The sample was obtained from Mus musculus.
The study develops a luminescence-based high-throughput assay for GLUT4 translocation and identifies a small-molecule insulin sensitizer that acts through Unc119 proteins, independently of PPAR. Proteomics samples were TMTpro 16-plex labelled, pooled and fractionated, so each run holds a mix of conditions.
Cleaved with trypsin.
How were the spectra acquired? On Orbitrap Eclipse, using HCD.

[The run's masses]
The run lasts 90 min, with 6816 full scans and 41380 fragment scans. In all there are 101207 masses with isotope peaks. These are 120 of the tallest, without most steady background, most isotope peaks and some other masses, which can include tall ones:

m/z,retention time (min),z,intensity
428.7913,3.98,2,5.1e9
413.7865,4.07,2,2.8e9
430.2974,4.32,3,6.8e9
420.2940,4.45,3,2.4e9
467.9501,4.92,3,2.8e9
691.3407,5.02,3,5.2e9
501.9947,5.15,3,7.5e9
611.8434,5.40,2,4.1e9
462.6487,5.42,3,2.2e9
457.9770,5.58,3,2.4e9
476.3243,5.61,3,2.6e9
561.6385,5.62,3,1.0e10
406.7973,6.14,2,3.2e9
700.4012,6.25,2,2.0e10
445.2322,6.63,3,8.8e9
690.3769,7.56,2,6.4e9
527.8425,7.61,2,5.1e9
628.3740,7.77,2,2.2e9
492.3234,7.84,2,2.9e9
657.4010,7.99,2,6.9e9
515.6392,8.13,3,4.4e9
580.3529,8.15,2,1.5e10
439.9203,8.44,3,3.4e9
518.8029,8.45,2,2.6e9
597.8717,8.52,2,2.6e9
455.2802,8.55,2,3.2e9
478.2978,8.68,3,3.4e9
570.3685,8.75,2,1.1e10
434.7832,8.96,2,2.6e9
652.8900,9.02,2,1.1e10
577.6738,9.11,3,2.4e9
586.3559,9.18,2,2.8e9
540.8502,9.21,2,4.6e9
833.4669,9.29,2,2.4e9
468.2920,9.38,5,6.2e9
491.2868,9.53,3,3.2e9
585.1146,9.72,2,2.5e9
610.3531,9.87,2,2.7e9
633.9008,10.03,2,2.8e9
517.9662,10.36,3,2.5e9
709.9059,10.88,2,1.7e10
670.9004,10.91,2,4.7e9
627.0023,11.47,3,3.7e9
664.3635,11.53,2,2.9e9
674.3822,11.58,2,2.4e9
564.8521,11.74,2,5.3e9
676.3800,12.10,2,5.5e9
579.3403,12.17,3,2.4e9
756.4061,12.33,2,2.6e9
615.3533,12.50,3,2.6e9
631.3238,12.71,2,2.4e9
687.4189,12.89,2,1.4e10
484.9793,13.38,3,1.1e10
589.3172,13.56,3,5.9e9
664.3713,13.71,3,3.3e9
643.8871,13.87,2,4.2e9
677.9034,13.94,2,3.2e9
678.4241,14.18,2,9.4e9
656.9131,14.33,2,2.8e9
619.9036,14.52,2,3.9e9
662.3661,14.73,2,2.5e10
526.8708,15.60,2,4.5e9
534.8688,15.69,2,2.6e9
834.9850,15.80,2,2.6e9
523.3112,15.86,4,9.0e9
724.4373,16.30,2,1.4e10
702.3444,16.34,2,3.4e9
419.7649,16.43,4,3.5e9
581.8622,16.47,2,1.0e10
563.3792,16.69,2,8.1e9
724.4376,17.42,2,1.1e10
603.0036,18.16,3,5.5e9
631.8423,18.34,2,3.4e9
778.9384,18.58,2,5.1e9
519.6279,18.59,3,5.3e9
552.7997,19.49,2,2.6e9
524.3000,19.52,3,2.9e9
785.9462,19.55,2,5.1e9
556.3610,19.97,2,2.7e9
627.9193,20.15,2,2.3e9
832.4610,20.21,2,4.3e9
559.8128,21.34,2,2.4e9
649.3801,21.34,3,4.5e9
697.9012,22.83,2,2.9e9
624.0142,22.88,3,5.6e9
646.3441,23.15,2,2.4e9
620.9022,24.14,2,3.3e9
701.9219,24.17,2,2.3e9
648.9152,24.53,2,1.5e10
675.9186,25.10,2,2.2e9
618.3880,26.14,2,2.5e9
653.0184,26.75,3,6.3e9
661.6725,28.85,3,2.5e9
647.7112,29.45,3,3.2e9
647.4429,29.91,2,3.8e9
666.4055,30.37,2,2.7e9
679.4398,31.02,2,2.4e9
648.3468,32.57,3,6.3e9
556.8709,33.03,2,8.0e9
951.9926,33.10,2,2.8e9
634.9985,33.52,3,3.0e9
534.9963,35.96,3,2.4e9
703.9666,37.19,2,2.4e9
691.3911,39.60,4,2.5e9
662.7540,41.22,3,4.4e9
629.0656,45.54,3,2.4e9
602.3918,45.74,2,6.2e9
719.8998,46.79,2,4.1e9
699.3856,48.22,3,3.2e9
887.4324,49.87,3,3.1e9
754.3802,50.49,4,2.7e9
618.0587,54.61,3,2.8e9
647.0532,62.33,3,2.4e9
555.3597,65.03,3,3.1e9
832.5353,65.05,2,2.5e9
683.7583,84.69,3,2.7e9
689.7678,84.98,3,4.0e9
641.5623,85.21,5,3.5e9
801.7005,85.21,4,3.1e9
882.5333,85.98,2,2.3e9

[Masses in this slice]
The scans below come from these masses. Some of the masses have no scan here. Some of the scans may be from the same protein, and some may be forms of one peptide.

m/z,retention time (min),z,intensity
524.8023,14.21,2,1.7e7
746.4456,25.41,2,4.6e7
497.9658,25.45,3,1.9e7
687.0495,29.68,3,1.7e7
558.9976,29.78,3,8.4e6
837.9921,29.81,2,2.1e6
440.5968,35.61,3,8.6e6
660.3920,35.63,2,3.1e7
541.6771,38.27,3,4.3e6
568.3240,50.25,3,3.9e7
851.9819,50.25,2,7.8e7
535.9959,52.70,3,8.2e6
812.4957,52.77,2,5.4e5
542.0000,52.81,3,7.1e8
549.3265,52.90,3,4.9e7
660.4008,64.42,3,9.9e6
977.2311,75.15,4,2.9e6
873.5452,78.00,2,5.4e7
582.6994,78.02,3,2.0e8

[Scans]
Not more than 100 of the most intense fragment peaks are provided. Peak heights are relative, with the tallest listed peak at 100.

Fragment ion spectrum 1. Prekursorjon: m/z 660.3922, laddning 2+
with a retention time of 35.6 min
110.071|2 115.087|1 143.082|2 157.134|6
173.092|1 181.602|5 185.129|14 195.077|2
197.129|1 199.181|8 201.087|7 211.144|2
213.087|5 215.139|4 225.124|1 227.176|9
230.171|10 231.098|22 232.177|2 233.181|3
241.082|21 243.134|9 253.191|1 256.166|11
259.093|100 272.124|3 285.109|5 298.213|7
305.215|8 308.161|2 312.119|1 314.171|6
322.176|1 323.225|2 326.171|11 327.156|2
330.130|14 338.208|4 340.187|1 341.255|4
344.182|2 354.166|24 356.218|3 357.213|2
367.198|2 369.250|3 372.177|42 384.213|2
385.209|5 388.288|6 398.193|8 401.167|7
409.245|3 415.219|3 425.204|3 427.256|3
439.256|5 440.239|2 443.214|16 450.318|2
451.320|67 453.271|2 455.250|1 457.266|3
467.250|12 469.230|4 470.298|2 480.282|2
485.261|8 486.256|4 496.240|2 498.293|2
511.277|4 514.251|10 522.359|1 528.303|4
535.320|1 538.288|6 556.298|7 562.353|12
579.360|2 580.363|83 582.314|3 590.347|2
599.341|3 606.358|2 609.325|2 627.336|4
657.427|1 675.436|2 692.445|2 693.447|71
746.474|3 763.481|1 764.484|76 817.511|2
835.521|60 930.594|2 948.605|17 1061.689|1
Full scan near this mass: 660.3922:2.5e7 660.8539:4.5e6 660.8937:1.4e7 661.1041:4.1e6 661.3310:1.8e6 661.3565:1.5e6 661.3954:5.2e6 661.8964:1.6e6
Call: EEILAALEK[TMTpro]
Confidence: 99%
From: Prosaposin (Psap, Q61207)
Labelled peaks:
259.09  b2
580.36  y2
764.48  y4
693.45  y3
451.32  y1
835.52  y5
372.18  b3
354.17  b3-H2O
231.10  a2
241.08  b2-H2O
948.61  y6
185.13  internal-LA
467.25  b4-H2O
562.35  y2-H2O
256.17  internal-LAA
227.18  internal-IL
243.13  internal-EI
199.18  internal-IL-CO
485.26  b4
305.22  tag ion
298.21  internal-ILA
556.30  b5
157.13  internal-LA-CO
538.29  b5-H2O
314.17  internal-ALE
385.21  internal-AALE
215.14  internal-EI-CO
627.34  b6
528.30  a5
338.21  internal-EIL-H2O
746.47  y4-H2O
427.26  internal-EILA
356.22  internal-EIL
369.25  internal-ILAA
599.34  a6
457.27  a4
817.51  y5-H2O
675.44  y3-H2O
609.33  b6-H2O
143.08  internal-AA
344.18  a3
930.59  y6-H2O
1061.69  y7
225.12  internal-EI-H2O
115.09  internal-AA-CO

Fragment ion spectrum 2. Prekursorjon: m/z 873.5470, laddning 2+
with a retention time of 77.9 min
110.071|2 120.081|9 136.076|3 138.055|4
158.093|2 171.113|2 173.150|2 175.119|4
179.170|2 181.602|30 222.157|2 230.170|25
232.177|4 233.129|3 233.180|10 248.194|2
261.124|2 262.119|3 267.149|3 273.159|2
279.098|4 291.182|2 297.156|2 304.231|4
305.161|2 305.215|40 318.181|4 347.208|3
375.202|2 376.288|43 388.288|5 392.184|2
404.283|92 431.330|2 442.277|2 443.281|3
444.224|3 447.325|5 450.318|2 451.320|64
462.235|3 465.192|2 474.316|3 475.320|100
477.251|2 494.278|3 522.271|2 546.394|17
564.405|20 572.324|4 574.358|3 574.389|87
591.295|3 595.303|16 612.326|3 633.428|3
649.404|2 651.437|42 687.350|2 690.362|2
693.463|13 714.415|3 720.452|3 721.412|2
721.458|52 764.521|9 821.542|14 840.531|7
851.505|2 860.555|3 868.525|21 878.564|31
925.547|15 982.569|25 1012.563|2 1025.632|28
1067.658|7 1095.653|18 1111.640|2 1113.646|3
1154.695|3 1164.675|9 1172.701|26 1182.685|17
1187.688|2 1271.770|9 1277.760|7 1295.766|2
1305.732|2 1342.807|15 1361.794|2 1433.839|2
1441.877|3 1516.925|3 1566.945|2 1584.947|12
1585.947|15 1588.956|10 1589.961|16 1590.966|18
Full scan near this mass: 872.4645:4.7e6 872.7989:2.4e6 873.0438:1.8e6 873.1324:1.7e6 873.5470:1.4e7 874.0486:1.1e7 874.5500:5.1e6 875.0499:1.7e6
Call: [TMTpro]-VAVFFGGLSIK[TMTpro]
Confidence: 99%
From: Spliceosome RNA helicase Ddx39b (Ddx39b, Q9Z1N5)
Labelled peaks:
475.32  b2
404.28  b1
574.39  b3
451.32  y1
721.46  b4
376.29  a1
651.44  y3
305.22  tag ion
878.56  y6
1025.63  y7
1172.70  y8
982.57  b7
868.53  b5
564.41  y2
1095.65  b8
1182.69  b9
546.39  a3
1342.81  y10
925.55  b6
821.54  y5
693.46  a4
764.52  y4
1164.68  b9-H2O
1271.77  y9
120.08  imm(F)
1277.76  b10-H2O
840.53  a5
1067.66  a8
447.33  a2
318.18  internal-AVF
860.56  y6-H2O
262.12  internal-FGG
1154.70  y8-H2O
633.43  y3-H2O
171.11  internal-AV
375.20  internal-FGGL
1295.77  b10

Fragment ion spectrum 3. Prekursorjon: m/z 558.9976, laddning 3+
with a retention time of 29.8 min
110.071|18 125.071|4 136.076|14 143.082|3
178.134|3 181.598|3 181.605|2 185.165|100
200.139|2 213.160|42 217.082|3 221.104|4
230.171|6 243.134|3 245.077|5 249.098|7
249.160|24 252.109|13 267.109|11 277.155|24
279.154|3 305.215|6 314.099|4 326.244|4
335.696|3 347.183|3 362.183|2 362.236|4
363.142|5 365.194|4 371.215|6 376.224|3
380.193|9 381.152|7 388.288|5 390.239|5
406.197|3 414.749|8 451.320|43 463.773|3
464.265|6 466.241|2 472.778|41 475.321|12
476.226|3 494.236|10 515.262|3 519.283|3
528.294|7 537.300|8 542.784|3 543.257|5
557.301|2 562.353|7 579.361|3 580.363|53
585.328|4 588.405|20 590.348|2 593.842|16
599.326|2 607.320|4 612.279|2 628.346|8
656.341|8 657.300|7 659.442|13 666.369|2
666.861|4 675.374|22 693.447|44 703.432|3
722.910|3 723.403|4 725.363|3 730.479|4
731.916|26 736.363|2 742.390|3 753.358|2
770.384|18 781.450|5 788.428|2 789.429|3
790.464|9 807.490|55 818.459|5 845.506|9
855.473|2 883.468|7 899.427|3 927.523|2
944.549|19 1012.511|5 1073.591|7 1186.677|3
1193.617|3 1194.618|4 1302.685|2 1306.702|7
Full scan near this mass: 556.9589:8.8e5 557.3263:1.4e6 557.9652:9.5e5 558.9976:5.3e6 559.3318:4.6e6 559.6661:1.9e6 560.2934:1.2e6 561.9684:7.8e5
Call: LVLYLEHNLEK[TMTpro]
Confidence: 99%
From: Prosaposin (Psap, Q61207)
Labelled peaks:
185.17  a2
807.49  y4
580.36  y2
693.45  y3
451.32  y1
213.16  b2
472.78  y5^2
731.92  y9^2
249.16  internal-LY-CO
277.16  internal-LY
675.37  y8^2
944.55  y5
110.07  imm(H)
593.84  y7^2
136.08  imm(Y)
252.11  internal-HN
267.11  internal-EH
494.24  internal-LEHN
380.19  internal-LEH
790.46  y4-NH3
537.30  y6^2
562.35  y2-H2O
249.10  internal-EH-H2O
1073.59  y6
528.29  y6-H2O^2
381.15  internal-EHN
464.27  y5-NH3^2
305.22  tag ion
363.14  internal-EHN-H2O
543.26  internal-YLEH
781.45  y10^2
390.24  internal-LYL
723.40  y9-NH3^2
666.86  y8-NH3^2
326.24  b3
365.19  internal-HNL
585.33  y7-NH3^2
406.20  internal-YLE
519.28  internal-LYLE
243.13  internal-LE
722.91  y9-H2O^2
376.22  internal-VLY
463.77  y5-H2O^2
1186.68  y7
362.18  internal-LEH-H2O
927.52  y5-NH3
666.37  y8-H2O^2

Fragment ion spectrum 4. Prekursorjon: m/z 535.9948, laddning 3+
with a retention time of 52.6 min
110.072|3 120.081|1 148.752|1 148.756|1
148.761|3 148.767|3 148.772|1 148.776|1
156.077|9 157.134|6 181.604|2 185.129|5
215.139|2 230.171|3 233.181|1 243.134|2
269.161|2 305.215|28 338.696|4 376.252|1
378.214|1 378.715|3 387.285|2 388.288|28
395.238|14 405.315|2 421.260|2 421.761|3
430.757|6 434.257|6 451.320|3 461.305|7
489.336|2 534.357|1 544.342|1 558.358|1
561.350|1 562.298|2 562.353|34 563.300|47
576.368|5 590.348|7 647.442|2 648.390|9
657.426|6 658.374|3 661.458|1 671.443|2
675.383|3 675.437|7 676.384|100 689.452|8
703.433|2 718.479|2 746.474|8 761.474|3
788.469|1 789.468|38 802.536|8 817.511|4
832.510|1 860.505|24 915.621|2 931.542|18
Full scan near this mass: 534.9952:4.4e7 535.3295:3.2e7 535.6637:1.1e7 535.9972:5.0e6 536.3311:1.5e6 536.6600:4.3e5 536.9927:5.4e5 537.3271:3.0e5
Call: [TMTpro]-EEILAALE[Dehydrated]K[TMTpro]
Confidence: 90%
From: Prosaposin (Psap, Q61207)
Labelled peaks:
676.38  b3
563.30  b2
789.47  b4
562.35  y2
305.22  tag ion
860.51  b5
931.54  b6
648.39  a3
746.47  y4
675.44  y3
434.26  b1
657.43  y3-H2O
157.13  internal-LA-CO
185.13  internal-LA
817.51  y5
658.37  b3-H2O
451.32  y1
761.47  a4
243.13  internal-EI
215.14  internal-EI-CO
832.51  a5
544.34  y2-H2O

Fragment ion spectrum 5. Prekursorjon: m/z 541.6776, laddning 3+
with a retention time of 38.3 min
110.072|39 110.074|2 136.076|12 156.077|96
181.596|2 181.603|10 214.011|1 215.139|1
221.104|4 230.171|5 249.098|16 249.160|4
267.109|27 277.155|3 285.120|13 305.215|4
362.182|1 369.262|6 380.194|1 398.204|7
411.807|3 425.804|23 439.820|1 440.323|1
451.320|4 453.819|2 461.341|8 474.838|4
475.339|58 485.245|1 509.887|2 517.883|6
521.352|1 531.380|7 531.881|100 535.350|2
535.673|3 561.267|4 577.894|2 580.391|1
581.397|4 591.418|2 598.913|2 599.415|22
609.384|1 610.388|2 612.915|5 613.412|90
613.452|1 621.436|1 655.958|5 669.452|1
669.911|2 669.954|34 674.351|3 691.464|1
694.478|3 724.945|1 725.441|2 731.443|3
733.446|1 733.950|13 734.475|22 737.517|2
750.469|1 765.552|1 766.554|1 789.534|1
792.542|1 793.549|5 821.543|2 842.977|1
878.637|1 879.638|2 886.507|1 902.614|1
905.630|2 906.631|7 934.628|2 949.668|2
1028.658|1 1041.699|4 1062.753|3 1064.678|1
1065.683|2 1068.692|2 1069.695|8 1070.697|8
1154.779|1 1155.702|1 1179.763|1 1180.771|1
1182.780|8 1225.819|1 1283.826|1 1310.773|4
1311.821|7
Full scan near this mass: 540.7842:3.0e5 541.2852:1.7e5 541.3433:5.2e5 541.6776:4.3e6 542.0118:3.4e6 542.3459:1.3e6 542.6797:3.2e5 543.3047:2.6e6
Call: [TMTpro]-K[TMTpro]LVLYLEH
Confidence: 99%
From: Prosaposin (Psap, Q61207)
Labelled peaks:
531.88  b4^2
156.08  y1
613.41  b5^2
475.34  b3^2
110.07  imm(H)
669.95  b6^2
267.11  y2-H2O
425.80  b2^2
734.48  b7^2
285.12  y2
136.08  imm(Y)
398.20  y3
369.26  b1^2
249.16  internal-LY-CO
561.27  y4
305.22  tag ion
535.67  precursor-H2O^3
277.16  internal-LY
674.35  y5
1062.75  b4
949.67  b3
737.52  b1
886.51  y7
380.19  y3-H2O
1225.82  b5

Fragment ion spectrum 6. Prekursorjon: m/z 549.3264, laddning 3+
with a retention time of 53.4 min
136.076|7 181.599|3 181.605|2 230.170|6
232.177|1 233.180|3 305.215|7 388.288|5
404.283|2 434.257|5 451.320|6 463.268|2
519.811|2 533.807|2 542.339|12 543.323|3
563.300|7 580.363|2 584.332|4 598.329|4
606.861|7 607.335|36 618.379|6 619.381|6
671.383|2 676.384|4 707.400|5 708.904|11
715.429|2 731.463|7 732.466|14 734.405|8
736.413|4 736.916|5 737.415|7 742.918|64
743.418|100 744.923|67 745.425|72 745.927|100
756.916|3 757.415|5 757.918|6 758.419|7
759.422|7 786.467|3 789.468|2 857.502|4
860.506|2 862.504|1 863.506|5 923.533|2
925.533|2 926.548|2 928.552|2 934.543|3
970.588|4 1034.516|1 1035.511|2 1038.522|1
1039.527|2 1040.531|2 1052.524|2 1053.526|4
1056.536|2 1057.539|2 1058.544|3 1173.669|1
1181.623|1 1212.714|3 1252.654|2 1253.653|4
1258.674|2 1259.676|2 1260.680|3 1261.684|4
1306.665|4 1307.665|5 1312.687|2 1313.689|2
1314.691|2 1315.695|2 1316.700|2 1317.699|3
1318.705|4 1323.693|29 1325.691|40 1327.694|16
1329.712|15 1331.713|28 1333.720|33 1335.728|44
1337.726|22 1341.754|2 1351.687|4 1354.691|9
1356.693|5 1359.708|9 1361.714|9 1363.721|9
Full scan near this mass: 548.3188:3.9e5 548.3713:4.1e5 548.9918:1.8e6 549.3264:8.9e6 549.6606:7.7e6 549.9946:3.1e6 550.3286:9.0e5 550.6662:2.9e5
Call: [TMTpro]-EEILAALEK[TMTpro] plus a sodium ion in place of a proton (+21.982 Da), site not determined
Confidence: 40%
Other contenders: something else, probability 60%
From: Prosaposin (Psap, Q61207), if the peptide is right
Labelled peaks:
542.34  y7^2
563.30  b2
305.22  tag ion
606.86  y8^2
451.32  y1
434.26  b1
857.50  y5
676.38  b3
970.59  y6
584.33  y2-H2O
1212.71  y8
543.32  precursor-H2O^3
786.47  y4
789.47  b4
860.51  b5
715.43  y3

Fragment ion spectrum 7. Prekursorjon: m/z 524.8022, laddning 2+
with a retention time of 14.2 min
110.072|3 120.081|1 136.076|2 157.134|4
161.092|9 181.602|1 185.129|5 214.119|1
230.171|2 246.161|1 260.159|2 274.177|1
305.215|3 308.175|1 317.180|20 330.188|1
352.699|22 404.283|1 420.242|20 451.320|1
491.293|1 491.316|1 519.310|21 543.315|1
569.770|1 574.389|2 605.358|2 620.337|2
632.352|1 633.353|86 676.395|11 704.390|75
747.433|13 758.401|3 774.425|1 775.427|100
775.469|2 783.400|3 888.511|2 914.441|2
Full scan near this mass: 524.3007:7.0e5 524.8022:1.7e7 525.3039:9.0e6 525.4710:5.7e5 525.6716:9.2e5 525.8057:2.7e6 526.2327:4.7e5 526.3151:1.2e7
Call: [TMTpro]-DVNAAIAA
Confidence: 99%
From: Tubulin alpha-4A chain (Tuba4a, P68368)
Labelled peaks:
775.43  b5
633.35  b3
704.39  b4
519.31  b2
420.24  b1
747.43  a5
676.40  a4
161.09  y2
185.13  internal-AI
157.13  internal-AI-CO
758.40  b5-NH3
305.22  tag ion
888.51  b6
605.36  a3
214.12  internal-VN
491.32  a2
274.18  y3

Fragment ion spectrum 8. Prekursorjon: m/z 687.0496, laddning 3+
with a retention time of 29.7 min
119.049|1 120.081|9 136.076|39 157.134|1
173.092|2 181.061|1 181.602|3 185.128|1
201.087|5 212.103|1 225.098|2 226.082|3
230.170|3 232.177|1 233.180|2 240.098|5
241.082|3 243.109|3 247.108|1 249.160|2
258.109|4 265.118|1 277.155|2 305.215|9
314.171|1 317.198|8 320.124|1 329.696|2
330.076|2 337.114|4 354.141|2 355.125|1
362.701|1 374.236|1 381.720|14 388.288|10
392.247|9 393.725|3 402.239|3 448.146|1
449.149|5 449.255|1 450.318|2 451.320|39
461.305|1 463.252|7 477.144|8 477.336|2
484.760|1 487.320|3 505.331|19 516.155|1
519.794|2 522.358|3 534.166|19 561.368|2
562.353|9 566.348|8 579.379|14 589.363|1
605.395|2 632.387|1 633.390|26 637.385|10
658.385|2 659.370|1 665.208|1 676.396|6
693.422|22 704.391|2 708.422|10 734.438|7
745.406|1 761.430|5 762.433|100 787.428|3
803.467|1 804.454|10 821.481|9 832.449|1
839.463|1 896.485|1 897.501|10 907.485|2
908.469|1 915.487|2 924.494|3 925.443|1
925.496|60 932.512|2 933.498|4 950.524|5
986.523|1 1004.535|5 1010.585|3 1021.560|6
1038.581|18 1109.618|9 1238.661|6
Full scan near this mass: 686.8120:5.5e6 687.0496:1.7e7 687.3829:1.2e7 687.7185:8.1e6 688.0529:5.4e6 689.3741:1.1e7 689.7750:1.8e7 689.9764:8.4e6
Call: [TMTpro]-SLQEYLAEQNQK[TMTpro]
Confidence: 99%
From: Prosaposin (Psap, Q61207)
Labelled peaks:
762.43  b4
925.50  b5
136.08  imm(Y)
451.32  y1
633.39  b3
693.42  y3
505.33  b2
1038.58  b6
579.38  y2
897.50  a5
804.45  y4-NH3
1109.62  b7
821.48  y4
562.35  y2-NH3
305.22  tag ion
392.25  b1
734.44  a4
676.40  y3-NH3
1021.56  y6
1238.66  b8
950.52  y5
1004.54  y6-NH3
240.10  internal-QE-H2O
201.09  internal-AE
258.11  internal-QE
933.50  y5-NH3
1010.59  a6
243.11  internal-QN
487.32  b2-H2O
605.40  a3
561.37  y2-H2O
173.09  internal-AE-CO
907.49  b5-H2O
477.34  a2
277.16  internal-YL
249.16  internal-YL-CO
932.51  y5-H2O
157.13  internal-LA-CO
185.13  internal-LA
803.47  y4-H2O
745.41  b4-NH3
908.47  b5-NH3
314.17  internal-LAE

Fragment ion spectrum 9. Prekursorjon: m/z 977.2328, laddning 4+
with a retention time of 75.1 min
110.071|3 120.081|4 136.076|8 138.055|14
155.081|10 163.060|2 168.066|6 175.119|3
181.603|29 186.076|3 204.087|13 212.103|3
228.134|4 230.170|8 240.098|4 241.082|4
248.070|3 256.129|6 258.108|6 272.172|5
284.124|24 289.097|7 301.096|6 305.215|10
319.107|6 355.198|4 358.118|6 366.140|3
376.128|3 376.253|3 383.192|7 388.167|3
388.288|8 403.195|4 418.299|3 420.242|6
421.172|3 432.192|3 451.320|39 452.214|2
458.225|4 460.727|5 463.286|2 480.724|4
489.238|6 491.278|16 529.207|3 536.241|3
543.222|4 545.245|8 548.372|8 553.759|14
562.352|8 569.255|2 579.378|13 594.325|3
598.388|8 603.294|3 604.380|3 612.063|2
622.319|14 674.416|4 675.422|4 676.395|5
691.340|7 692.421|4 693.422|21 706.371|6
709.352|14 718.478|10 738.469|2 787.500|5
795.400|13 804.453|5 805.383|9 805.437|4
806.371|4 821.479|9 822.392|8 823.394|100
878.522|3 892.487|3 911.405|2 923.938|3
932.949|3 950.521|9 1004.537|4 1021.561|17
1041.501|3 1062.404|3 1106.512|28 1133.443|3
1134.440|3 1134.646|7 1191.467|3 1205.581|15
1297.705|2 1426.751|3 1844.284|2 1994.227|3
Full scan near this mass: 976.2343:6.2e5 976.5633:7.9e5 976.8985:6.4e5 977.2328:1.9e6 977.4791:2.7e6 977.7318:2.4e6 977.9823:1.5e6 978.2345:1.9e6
Compared with scan 8, this peptide measures about 1846.78 Da heavier. The peaks in common include scan 8's y1, y2, y3, y4, y5 and y6.
Call: [TMTpro]-GEMSNPGEVC[Carbamidomethyl]SALNLC[Carbamidomethyl]QSLQEYLAEQNQK[TMTpro]
Confidence: 99%
From: Prosaposin (Psap, Q61207)
Labelled peaks:
823.39  b5
451.32  y1
1106.51  b8
284.12  internal-PGE
693.42  y3
1021.56  y6
491.28  b2
1205.58  b9
709.35  b4
622.32  b3
579.38  y2
795.40  a5
305.22  tag ion
155.08  internal-PG
821.48  y4
950.52  y5
805.38  b5-H2O
136.08  imm(Y)
562.35  y2-NH3
1134.65  y7
289.10  internal-C[Carbamidomethyl]Q
383.19  internal-PGEV
691.34  b4-H2O
258.11  internal-QE
319.11  internal-C[Carbamidomethyl]SA
358.12  internal-C[Carbamidomethyl]QS-H2O
301.10  internal-C[Carbamidomethyl]SA-H2O
804.45  y4-NH3
676.40  y3-NH3
228.13  internal-LN
1004.54  y6-NH3
240.10  internal-QE-H2O
543.22  internal-PGEVC[Carbamidomethyl]
806.37  b5-NH3
458.23  internal-SLQE
212.10  internal-NP
376.13  internal-C[Carbamidomethyl]QS
594.33  a3
1426.75  y9
388.17  internal-NLC[Carbamidomethyl]
248.07  internal-C[Carbamidomethyl]S
432.19  internal-C[Carbamidomethyl]SAL
421.17  internal-QEY
1297.71  y8
463.29  a2

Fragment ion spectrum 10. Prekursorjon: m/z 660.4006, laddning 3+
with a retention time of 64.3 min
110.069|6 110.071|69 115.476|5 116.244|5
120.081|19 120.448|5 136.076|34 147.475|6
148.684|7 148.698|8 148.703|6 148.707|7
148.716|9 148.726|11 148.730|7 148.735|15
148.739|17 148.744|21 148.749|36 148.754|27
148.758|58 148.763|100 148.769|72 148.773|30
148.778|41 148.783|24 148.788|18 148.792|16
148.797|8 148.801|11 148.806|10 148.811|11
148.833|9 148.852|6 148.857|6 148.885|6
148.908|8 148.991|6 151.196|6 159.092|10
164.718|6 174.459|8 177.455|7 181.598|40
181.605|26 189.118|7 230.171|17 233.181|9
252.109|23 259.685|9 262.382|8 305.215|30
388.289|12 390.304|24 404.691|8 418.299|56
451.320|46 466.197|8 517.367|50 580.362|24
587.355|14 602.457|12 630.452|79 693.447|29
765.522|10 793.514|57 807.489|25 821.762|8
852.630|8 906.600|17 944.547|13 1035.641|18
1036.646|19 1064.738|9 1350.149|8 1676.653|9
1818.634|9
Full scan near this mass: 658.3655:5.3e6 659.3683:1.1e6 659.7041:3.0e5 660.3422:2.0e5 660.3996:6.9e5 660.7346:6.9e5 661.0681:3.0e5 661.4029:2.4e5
Compared with scan 3, this peptide measures about 304.21 Da heavier. Recurring here: scan 3's y1, y2, y3, y4 and y5. Shifted by that mass: scan 3's b2 to 517.37, b3 to 630.45.
Call: [TMTpro]-LVLYLEHNLEK[TMTpro]
Confidence: 99%
From: Prosaposin (Psap, Q61207)
Labelled peaks:
630.45  b3
110.07  imm(H)
793.51  b4
418.30  b1
517.37  b2
451.32  y1
136.08  imm(Y)
305.22  tag ion
693.45  y3
807.49  y4
580.36  y2
390.30  a1
1036.65  b6+i
1035.64  b6
906.60  b5
944.55  y5
602.46  a3
765.52  a4

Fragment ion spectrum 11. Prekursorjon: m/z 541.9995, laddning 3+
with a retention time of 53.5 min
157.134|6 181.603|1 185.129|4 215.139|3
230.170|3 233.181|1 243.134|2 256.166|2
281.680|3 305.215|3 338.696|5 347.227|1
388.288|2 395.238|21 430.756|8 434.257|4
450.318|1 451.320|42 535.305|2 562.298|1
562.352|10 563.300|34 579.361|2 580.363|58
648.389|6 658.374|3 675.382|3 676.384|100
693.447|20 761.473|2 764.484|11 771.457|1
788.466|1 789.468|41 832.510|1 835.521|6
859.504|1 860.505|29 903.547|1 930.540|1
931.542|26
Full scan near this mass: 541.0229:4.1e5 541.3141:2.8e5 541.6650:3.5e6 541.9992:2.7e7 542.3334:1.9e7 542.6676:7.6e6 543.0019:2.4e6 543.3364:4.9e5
Compared with scan 1, the neutral mass is about 304.21 Da heavier. The peaks in common include scan 1's y1, y2, y3, y4 and y5. Shifted by that mass: that scan's b2 to 563.30, b3 to 676.38, b4 to 789.47, b5 to 860.51, b6 to 931.54.
Call: [TMTpro]-EEILAALEK[TMTpro]
Confidence: 99%
From: Prosaposin (Psap, Q61207)
Labelled peaks:
676.38  b3
580.36  y2
451.32  y1
789.47  b4
563.30  b2
860.51  b5
931.54  b6
693.45  y3
764.48  y4
562.35  y2-H2O
648.39  a3
835.52  y5
157.13  internal-LA-CO
185.13  internal-LA
434.26  b1
658.37  b3-H2O
305.22  tag ion
281.68  y2-H2O^2
215.14  internal-EI-CO
243.13  internal-EI
761.47  a4
535.31  a2
256.17  internal-LAA
771.46  b4-H2O
832.51  a5
347.23  y3^2
903.55  a6

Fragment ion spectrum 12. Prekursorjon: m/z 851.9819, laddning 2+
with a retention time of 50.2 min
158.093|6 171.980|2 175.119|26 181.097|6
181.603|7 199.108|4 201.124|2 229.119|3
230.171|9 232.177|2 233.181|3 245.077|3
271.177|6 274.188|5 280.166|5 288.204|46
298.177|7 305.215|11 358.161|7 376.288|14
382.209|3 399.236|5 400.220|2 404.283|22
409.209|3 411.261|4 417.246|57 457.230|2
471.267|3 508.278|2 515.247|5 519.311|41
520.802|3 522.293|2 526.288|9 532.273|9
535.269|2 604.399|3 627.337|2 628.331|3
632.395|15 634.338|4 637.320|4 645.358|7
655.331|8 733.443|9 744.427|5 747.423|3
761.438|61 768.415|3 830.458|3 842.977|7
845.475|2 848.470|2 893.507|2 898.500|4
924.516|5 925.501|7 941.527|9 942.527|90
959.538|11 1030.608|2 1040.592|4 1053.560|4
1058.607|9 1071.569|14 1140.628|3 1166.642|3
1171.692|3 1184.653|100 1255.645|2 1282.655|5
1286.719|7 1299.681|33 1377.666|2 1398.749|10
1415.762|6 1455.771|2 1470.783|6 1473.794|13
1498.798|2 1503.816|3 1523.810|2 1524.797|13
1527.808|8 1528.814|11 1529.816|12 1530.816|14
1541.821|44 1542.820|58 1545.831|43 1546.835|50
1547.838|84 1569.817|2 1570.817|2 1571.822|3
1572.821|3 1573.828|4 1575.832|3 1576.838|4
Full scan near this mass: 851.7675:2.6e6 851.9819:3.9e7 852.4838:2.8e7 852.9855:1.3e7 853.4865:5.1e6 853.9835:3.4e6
Call: [TMTpro]-VDLEPTVIDEIR
Confidence: 99%
From: Tubulin alpha-4A chain (Tuba4a, P68368)
Labelled peaks:
1184.65  y10
942.53  y8
761.44  b4
417.25  y3
288.20  y2
519.31  b2
1299.68  y11
175.12  y1
404.28  b1
632.40  b3
376.29  a1
1071.57  y9
959.54  b6
305.22  tag ion
941.53  b6-H2O
1058.61  b7
532.27  y4
733.44  a4
526.29  internal-PTVID
655.33  internal-PTVIDE
925.50  y8-NH3
1286.72  b9
842.98  precursor-H2O^2
298.18  internal-PTV
358.16  internal-DLE
645.36  y5
1415.76  b10
271.18  y2-NH3
158.09  y1-NH3
181.10  internal-PT-H2O
280.17  internal-PTV-H2O
924.52  y8-H2O
515.25  y4-NH3
1282.66  y11-NH3
744.43  y6
399.24  y3-H2O
411.26  internal-PTVI
199.11  internal-PT
1040.59  b7-H2O
1053.56  y9-H2O
229.12  internal-DL
604.40  a3
1171.69  b8
1166.64  y10-H2O
245.08  internal-DE
628.33  y5-NH3
201.12  internal-TV
845.48  y7
400.22  y3-NH3
1030.61  a7
457.23  internal-VIDE

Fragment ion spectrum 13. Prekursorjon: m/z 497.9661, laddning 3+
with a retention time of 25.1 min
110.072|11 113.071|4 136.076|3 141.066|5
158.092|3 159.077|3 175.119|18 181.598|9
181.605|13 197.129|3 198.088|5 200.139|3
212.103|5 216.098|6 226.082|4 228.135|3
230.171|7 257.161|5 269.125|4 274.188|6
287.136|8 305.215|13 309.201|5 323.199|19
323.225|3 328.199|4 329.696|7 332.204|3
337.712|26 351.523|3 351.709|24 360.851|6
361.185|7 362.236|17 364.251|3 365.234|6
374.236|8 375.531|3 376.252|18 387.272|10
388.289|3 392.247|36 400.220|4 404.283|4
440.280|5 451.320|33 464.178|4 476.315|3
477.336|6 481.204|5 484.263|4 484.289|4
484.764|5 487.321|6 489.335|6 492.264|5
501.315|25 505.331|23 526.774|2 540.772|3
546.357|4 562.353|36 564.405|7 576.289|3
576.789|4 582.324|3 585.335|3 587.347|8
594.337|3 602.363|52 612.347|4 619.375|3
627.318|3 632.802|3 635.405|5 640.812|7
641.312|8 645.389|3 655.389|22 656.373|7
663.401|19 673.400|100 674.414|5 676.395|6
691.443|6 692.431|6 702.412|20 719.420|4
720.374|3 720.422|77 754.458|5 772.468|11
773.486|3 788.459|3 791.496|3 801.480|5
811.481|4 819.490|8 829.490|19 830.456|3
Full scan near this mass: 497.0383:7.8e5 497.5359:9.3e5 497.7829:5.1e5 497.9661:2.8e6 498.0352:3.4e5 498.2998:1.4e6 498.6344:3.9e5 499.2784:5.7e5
Call: [TMTpro]-SLGTGVATNLVR
Confidence: 99%
From: Lysophosphatidylserine lipase ABHD12 (Abhd12, Q99LR1)
Labelled peaks:
673.40  y6
720.42  b5
602.36  y5
392.25  b1
562.35  b3
501.32  y4
505.33  b2
655.39  y6-H2O
702.41  b5-H2O
663.40  b4
829.49  y8
175.12  y1
305.22  tag ion
772.47  y7
387.27  y3
287.14  internal-ATN
819.49  b6
656.37  y6-NH3
487.32  b2-H2O
216.10  internal-TN
274.19  y2
477.34  a2
692.43  a5
257.16  y2-NH3
141.07  internal-GT-H2O
198.09  internal-TN-H2O
801.48  b6-H2O
754.46  y7-H2O
635.41  a4
400.22  internal-ATNL
811.48  y8-H2O
328.20  y6-H2O^2
484.29  y4-NH3
269.13  internal-ATN-H2O
364.25  a1
200.14  internal-NL-CO
645.39  b4-H2O
158.09  y1-NH3
585.34  y5-NH3
791.50  a6
228.14  internal-NL
159.08  internal-GT

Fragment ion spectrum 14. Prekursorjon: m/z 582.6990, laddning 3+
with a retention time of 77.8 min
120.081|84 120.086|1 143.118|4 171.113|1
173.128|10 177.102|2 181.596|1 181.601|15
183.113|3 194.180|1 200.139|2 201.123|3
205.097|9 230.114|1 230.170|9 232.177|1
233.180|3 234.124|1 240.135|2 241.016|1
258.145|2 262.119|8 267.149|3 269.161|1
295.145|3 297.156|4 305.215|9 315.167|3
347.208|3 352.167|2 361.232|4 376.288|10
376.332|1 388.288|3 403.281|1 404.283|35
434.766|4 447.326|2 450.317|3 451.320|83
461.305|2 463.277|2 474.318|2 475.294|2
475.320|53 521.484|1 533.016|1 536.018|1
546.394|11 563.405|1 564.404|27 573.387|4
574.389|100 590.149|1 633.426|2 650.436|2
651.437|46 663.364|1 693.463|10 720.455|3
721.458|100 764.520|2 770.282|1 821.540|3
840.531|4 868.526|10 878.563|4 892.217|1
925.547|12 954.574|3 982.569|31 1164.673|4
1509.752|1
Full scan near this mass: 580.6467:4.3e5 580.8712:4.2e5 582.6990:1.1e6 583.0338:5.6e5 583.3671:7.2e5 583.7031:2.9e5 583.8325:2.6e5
The same neutral mass as scan 2, in a different charge state and at about the same time. Shared peaks include that scan's b6, b7, y1, y2, y3, y4, y5 and y6.
Call: [TMTpro]-VAVFFGGLSIK[TMTpro]
Confidence: 99%
From: Spliceosome RNA helicase Ddx39b (Ddx39b, Q9Z1N5)
Labelled peaks:
721.46  b4
574.39  b3
120.08  imm(F)
451.32  y1
475.32  b2
651.44  y3
404.28  b1
982.57  b7
564.40  y2
925.55  b6
546.39  a3
376.29  a1
868.53  b5
173.13  internal-LS-CO
693.46  a4
305.22  tag ion
205.10  internal-FG
262.12  internal-FGG
878.56  y6
143.12  internal-AV-CO
1164.67  b9-H2O
840.53  a5
954.57  a7
267.15  internal-FF-CO
201.12  internal-LS
295.15  internal-FF
183.11  internal-LS-H2O
821.54  y5
315.17  internal-GGLS
258.15  internal-GLS
447.33  a2
352.17  internal-FFG
633.43  y3-H2O
764.52  y4
240.14  internal-GLS-H2O
177.10  internal-FG-CO
171.11  internal-AV

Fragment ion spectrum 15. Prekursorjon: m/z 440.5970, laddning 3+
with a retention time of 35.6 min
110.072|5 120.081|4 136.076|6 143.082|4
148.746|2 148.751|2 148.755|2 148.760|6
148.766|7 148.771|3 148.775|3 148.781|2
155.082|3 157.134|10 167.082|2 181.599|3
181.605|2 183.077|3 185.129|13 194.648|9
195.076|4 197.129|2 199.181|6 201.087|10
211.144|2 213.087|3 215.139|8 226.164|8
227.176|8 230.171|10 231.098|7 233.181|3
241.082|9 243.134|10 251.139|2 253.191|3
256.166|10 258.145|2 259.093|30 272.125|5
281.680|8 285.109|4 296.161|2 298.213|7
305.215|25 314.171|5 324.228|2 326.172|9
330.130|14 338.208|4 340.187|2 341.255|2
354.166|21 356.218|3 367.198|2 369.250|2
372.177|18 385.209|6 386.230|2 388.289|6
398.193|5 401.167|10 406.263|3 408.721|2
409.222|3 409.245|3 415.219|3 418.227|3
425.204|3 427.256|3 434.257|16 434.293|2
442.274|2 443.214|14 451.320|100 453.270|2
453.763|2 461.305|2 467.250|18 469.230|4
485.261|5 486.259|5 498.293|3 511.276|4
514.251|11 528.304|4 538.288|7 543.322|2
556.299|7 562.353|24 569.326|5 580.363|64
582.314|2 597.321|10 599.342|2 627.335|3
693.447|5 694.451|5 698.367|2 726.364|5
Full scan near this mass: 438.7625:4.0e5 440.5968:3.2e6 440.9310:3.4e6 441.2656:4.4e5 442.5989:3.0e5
The same neutral mass as scan 1, in a different charge state and at about the same time. The peaks in common include scan 1's b2, b3, b4, b5, b6, y1, y2 and y3.
Call: EEILAALEK[TMTpro]
Confidence: 99%
From: Prosaposin (Psap, Q61207)
Labelled peaks:
451.32  y1
580.36  y2
259.09  b2
305.22  tag ion
562.35  y2-H2O
354.17  b3-H2O
467.25  b4-H2O
372.18  b3
185.13  internal-LA
256.17  internal-LAA
157.13  internal-LA-CO
243.13  internal-EI
241.08  b2-H2O
215.14  internal-EI-CO
281.68  y2-H2O^2
227.18  internal-IL
226.16  y1^2
231.10  a2
298.21  internal-ILA
538.29  b5-H2O
556.30  b5
385.21  internal-AALE
199.18  internal-IL-CO
314.17  internal-ALE
485.26  b4
693.45  y3
143.08  internal-AA
528.30  a5
338.21  internal-EIL-H2O
356.22  internal-EIL
627.34  b6
427.26  internal-EILA
599.34  a6
369.25  internal-ILAA
434.29  y1-NH3
296.16  internal-ALE-H2O

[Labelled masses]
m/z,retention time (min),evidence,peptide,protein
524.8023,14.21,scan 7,[TMTpro]-DVNAAIAA,Tuba4a
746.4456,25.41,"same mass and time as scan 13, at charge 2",[TMTpro]-SLGTGVATNLVR,Abhd12
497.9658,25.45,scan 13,[TMTpro]-SLGTGVATNLVR,Abhd12
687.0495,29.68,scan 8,[TMTpro]-SLQEYLAEQNQK[TMTpro],Psap
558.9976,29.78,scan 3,LVLYLEHNLEK[TMTpro],Psap
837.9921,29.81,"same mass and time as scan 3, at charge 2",LVLYLEHNLEK[TMTpro],Psap
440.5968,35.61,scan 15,EEILAALEK[TMTpro],Psap
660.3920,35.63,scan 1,EEILAALEK[TMTpro],Psap
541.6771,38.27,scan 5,[TMTpro]-K[TMTpro]LVLYLEH,Psap
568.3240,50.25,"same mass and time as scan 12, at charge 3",[TMTpro]-VDLEPTVIDEIR,Tuba4a
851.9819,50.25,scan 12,[TMTpro]-VDLEPTVIDEIR,Tuba4a
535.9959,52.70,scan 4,[TMTpro]-EEILAALE[Dehydrated]K[TMTpro],Psap
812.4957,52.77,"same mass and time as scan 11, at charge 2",[TMTpro]-EEILAALEK[TMTpro],Psap
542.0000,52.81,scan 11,[TMTpro]-EEILAALEK[TMTpro],Psap
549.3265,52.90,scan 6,"[TMTpro]-EEILAALEK[TMTpro], carrying a sodium ion in place of a proton (+21.982 Da) at an undetermined site (only a guess)","Psap, if the peptide is right"
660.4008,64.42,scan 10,[TMTpro]-LVLYLEHNLEK[TMTpro],Psap
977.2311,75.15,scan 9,[TMTpro]-GEMSNPGEVC[Carbamidomethyl]SALNLC[Carbamidomethyl]QSLQEYLAEQNQK[TMTpro],Psap
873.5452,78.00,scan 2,[TMTpro]-VAVFFGGLSIK[TMTpro],Ddx39b
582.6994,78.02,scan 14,[TMTpro]-VAVFFGGLSIK[TMTpro],Ddx39b

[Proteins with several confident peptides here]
- Scans 1, 3, 4, 5, 8, 9, 10, 11 and 15: 5 peptides of Prosaposin (Psap, Q61207). These scans cover residues 123-151, 447-458 and 463-471 of its 557 residues. Scan 6 may belong here too.
- Scans 7 and 12: 2 peptides of Tubulin alpha-4A chain (Tuba4a, P68368). These scans cover residues 68-79 and 327-334 of its 448 residues.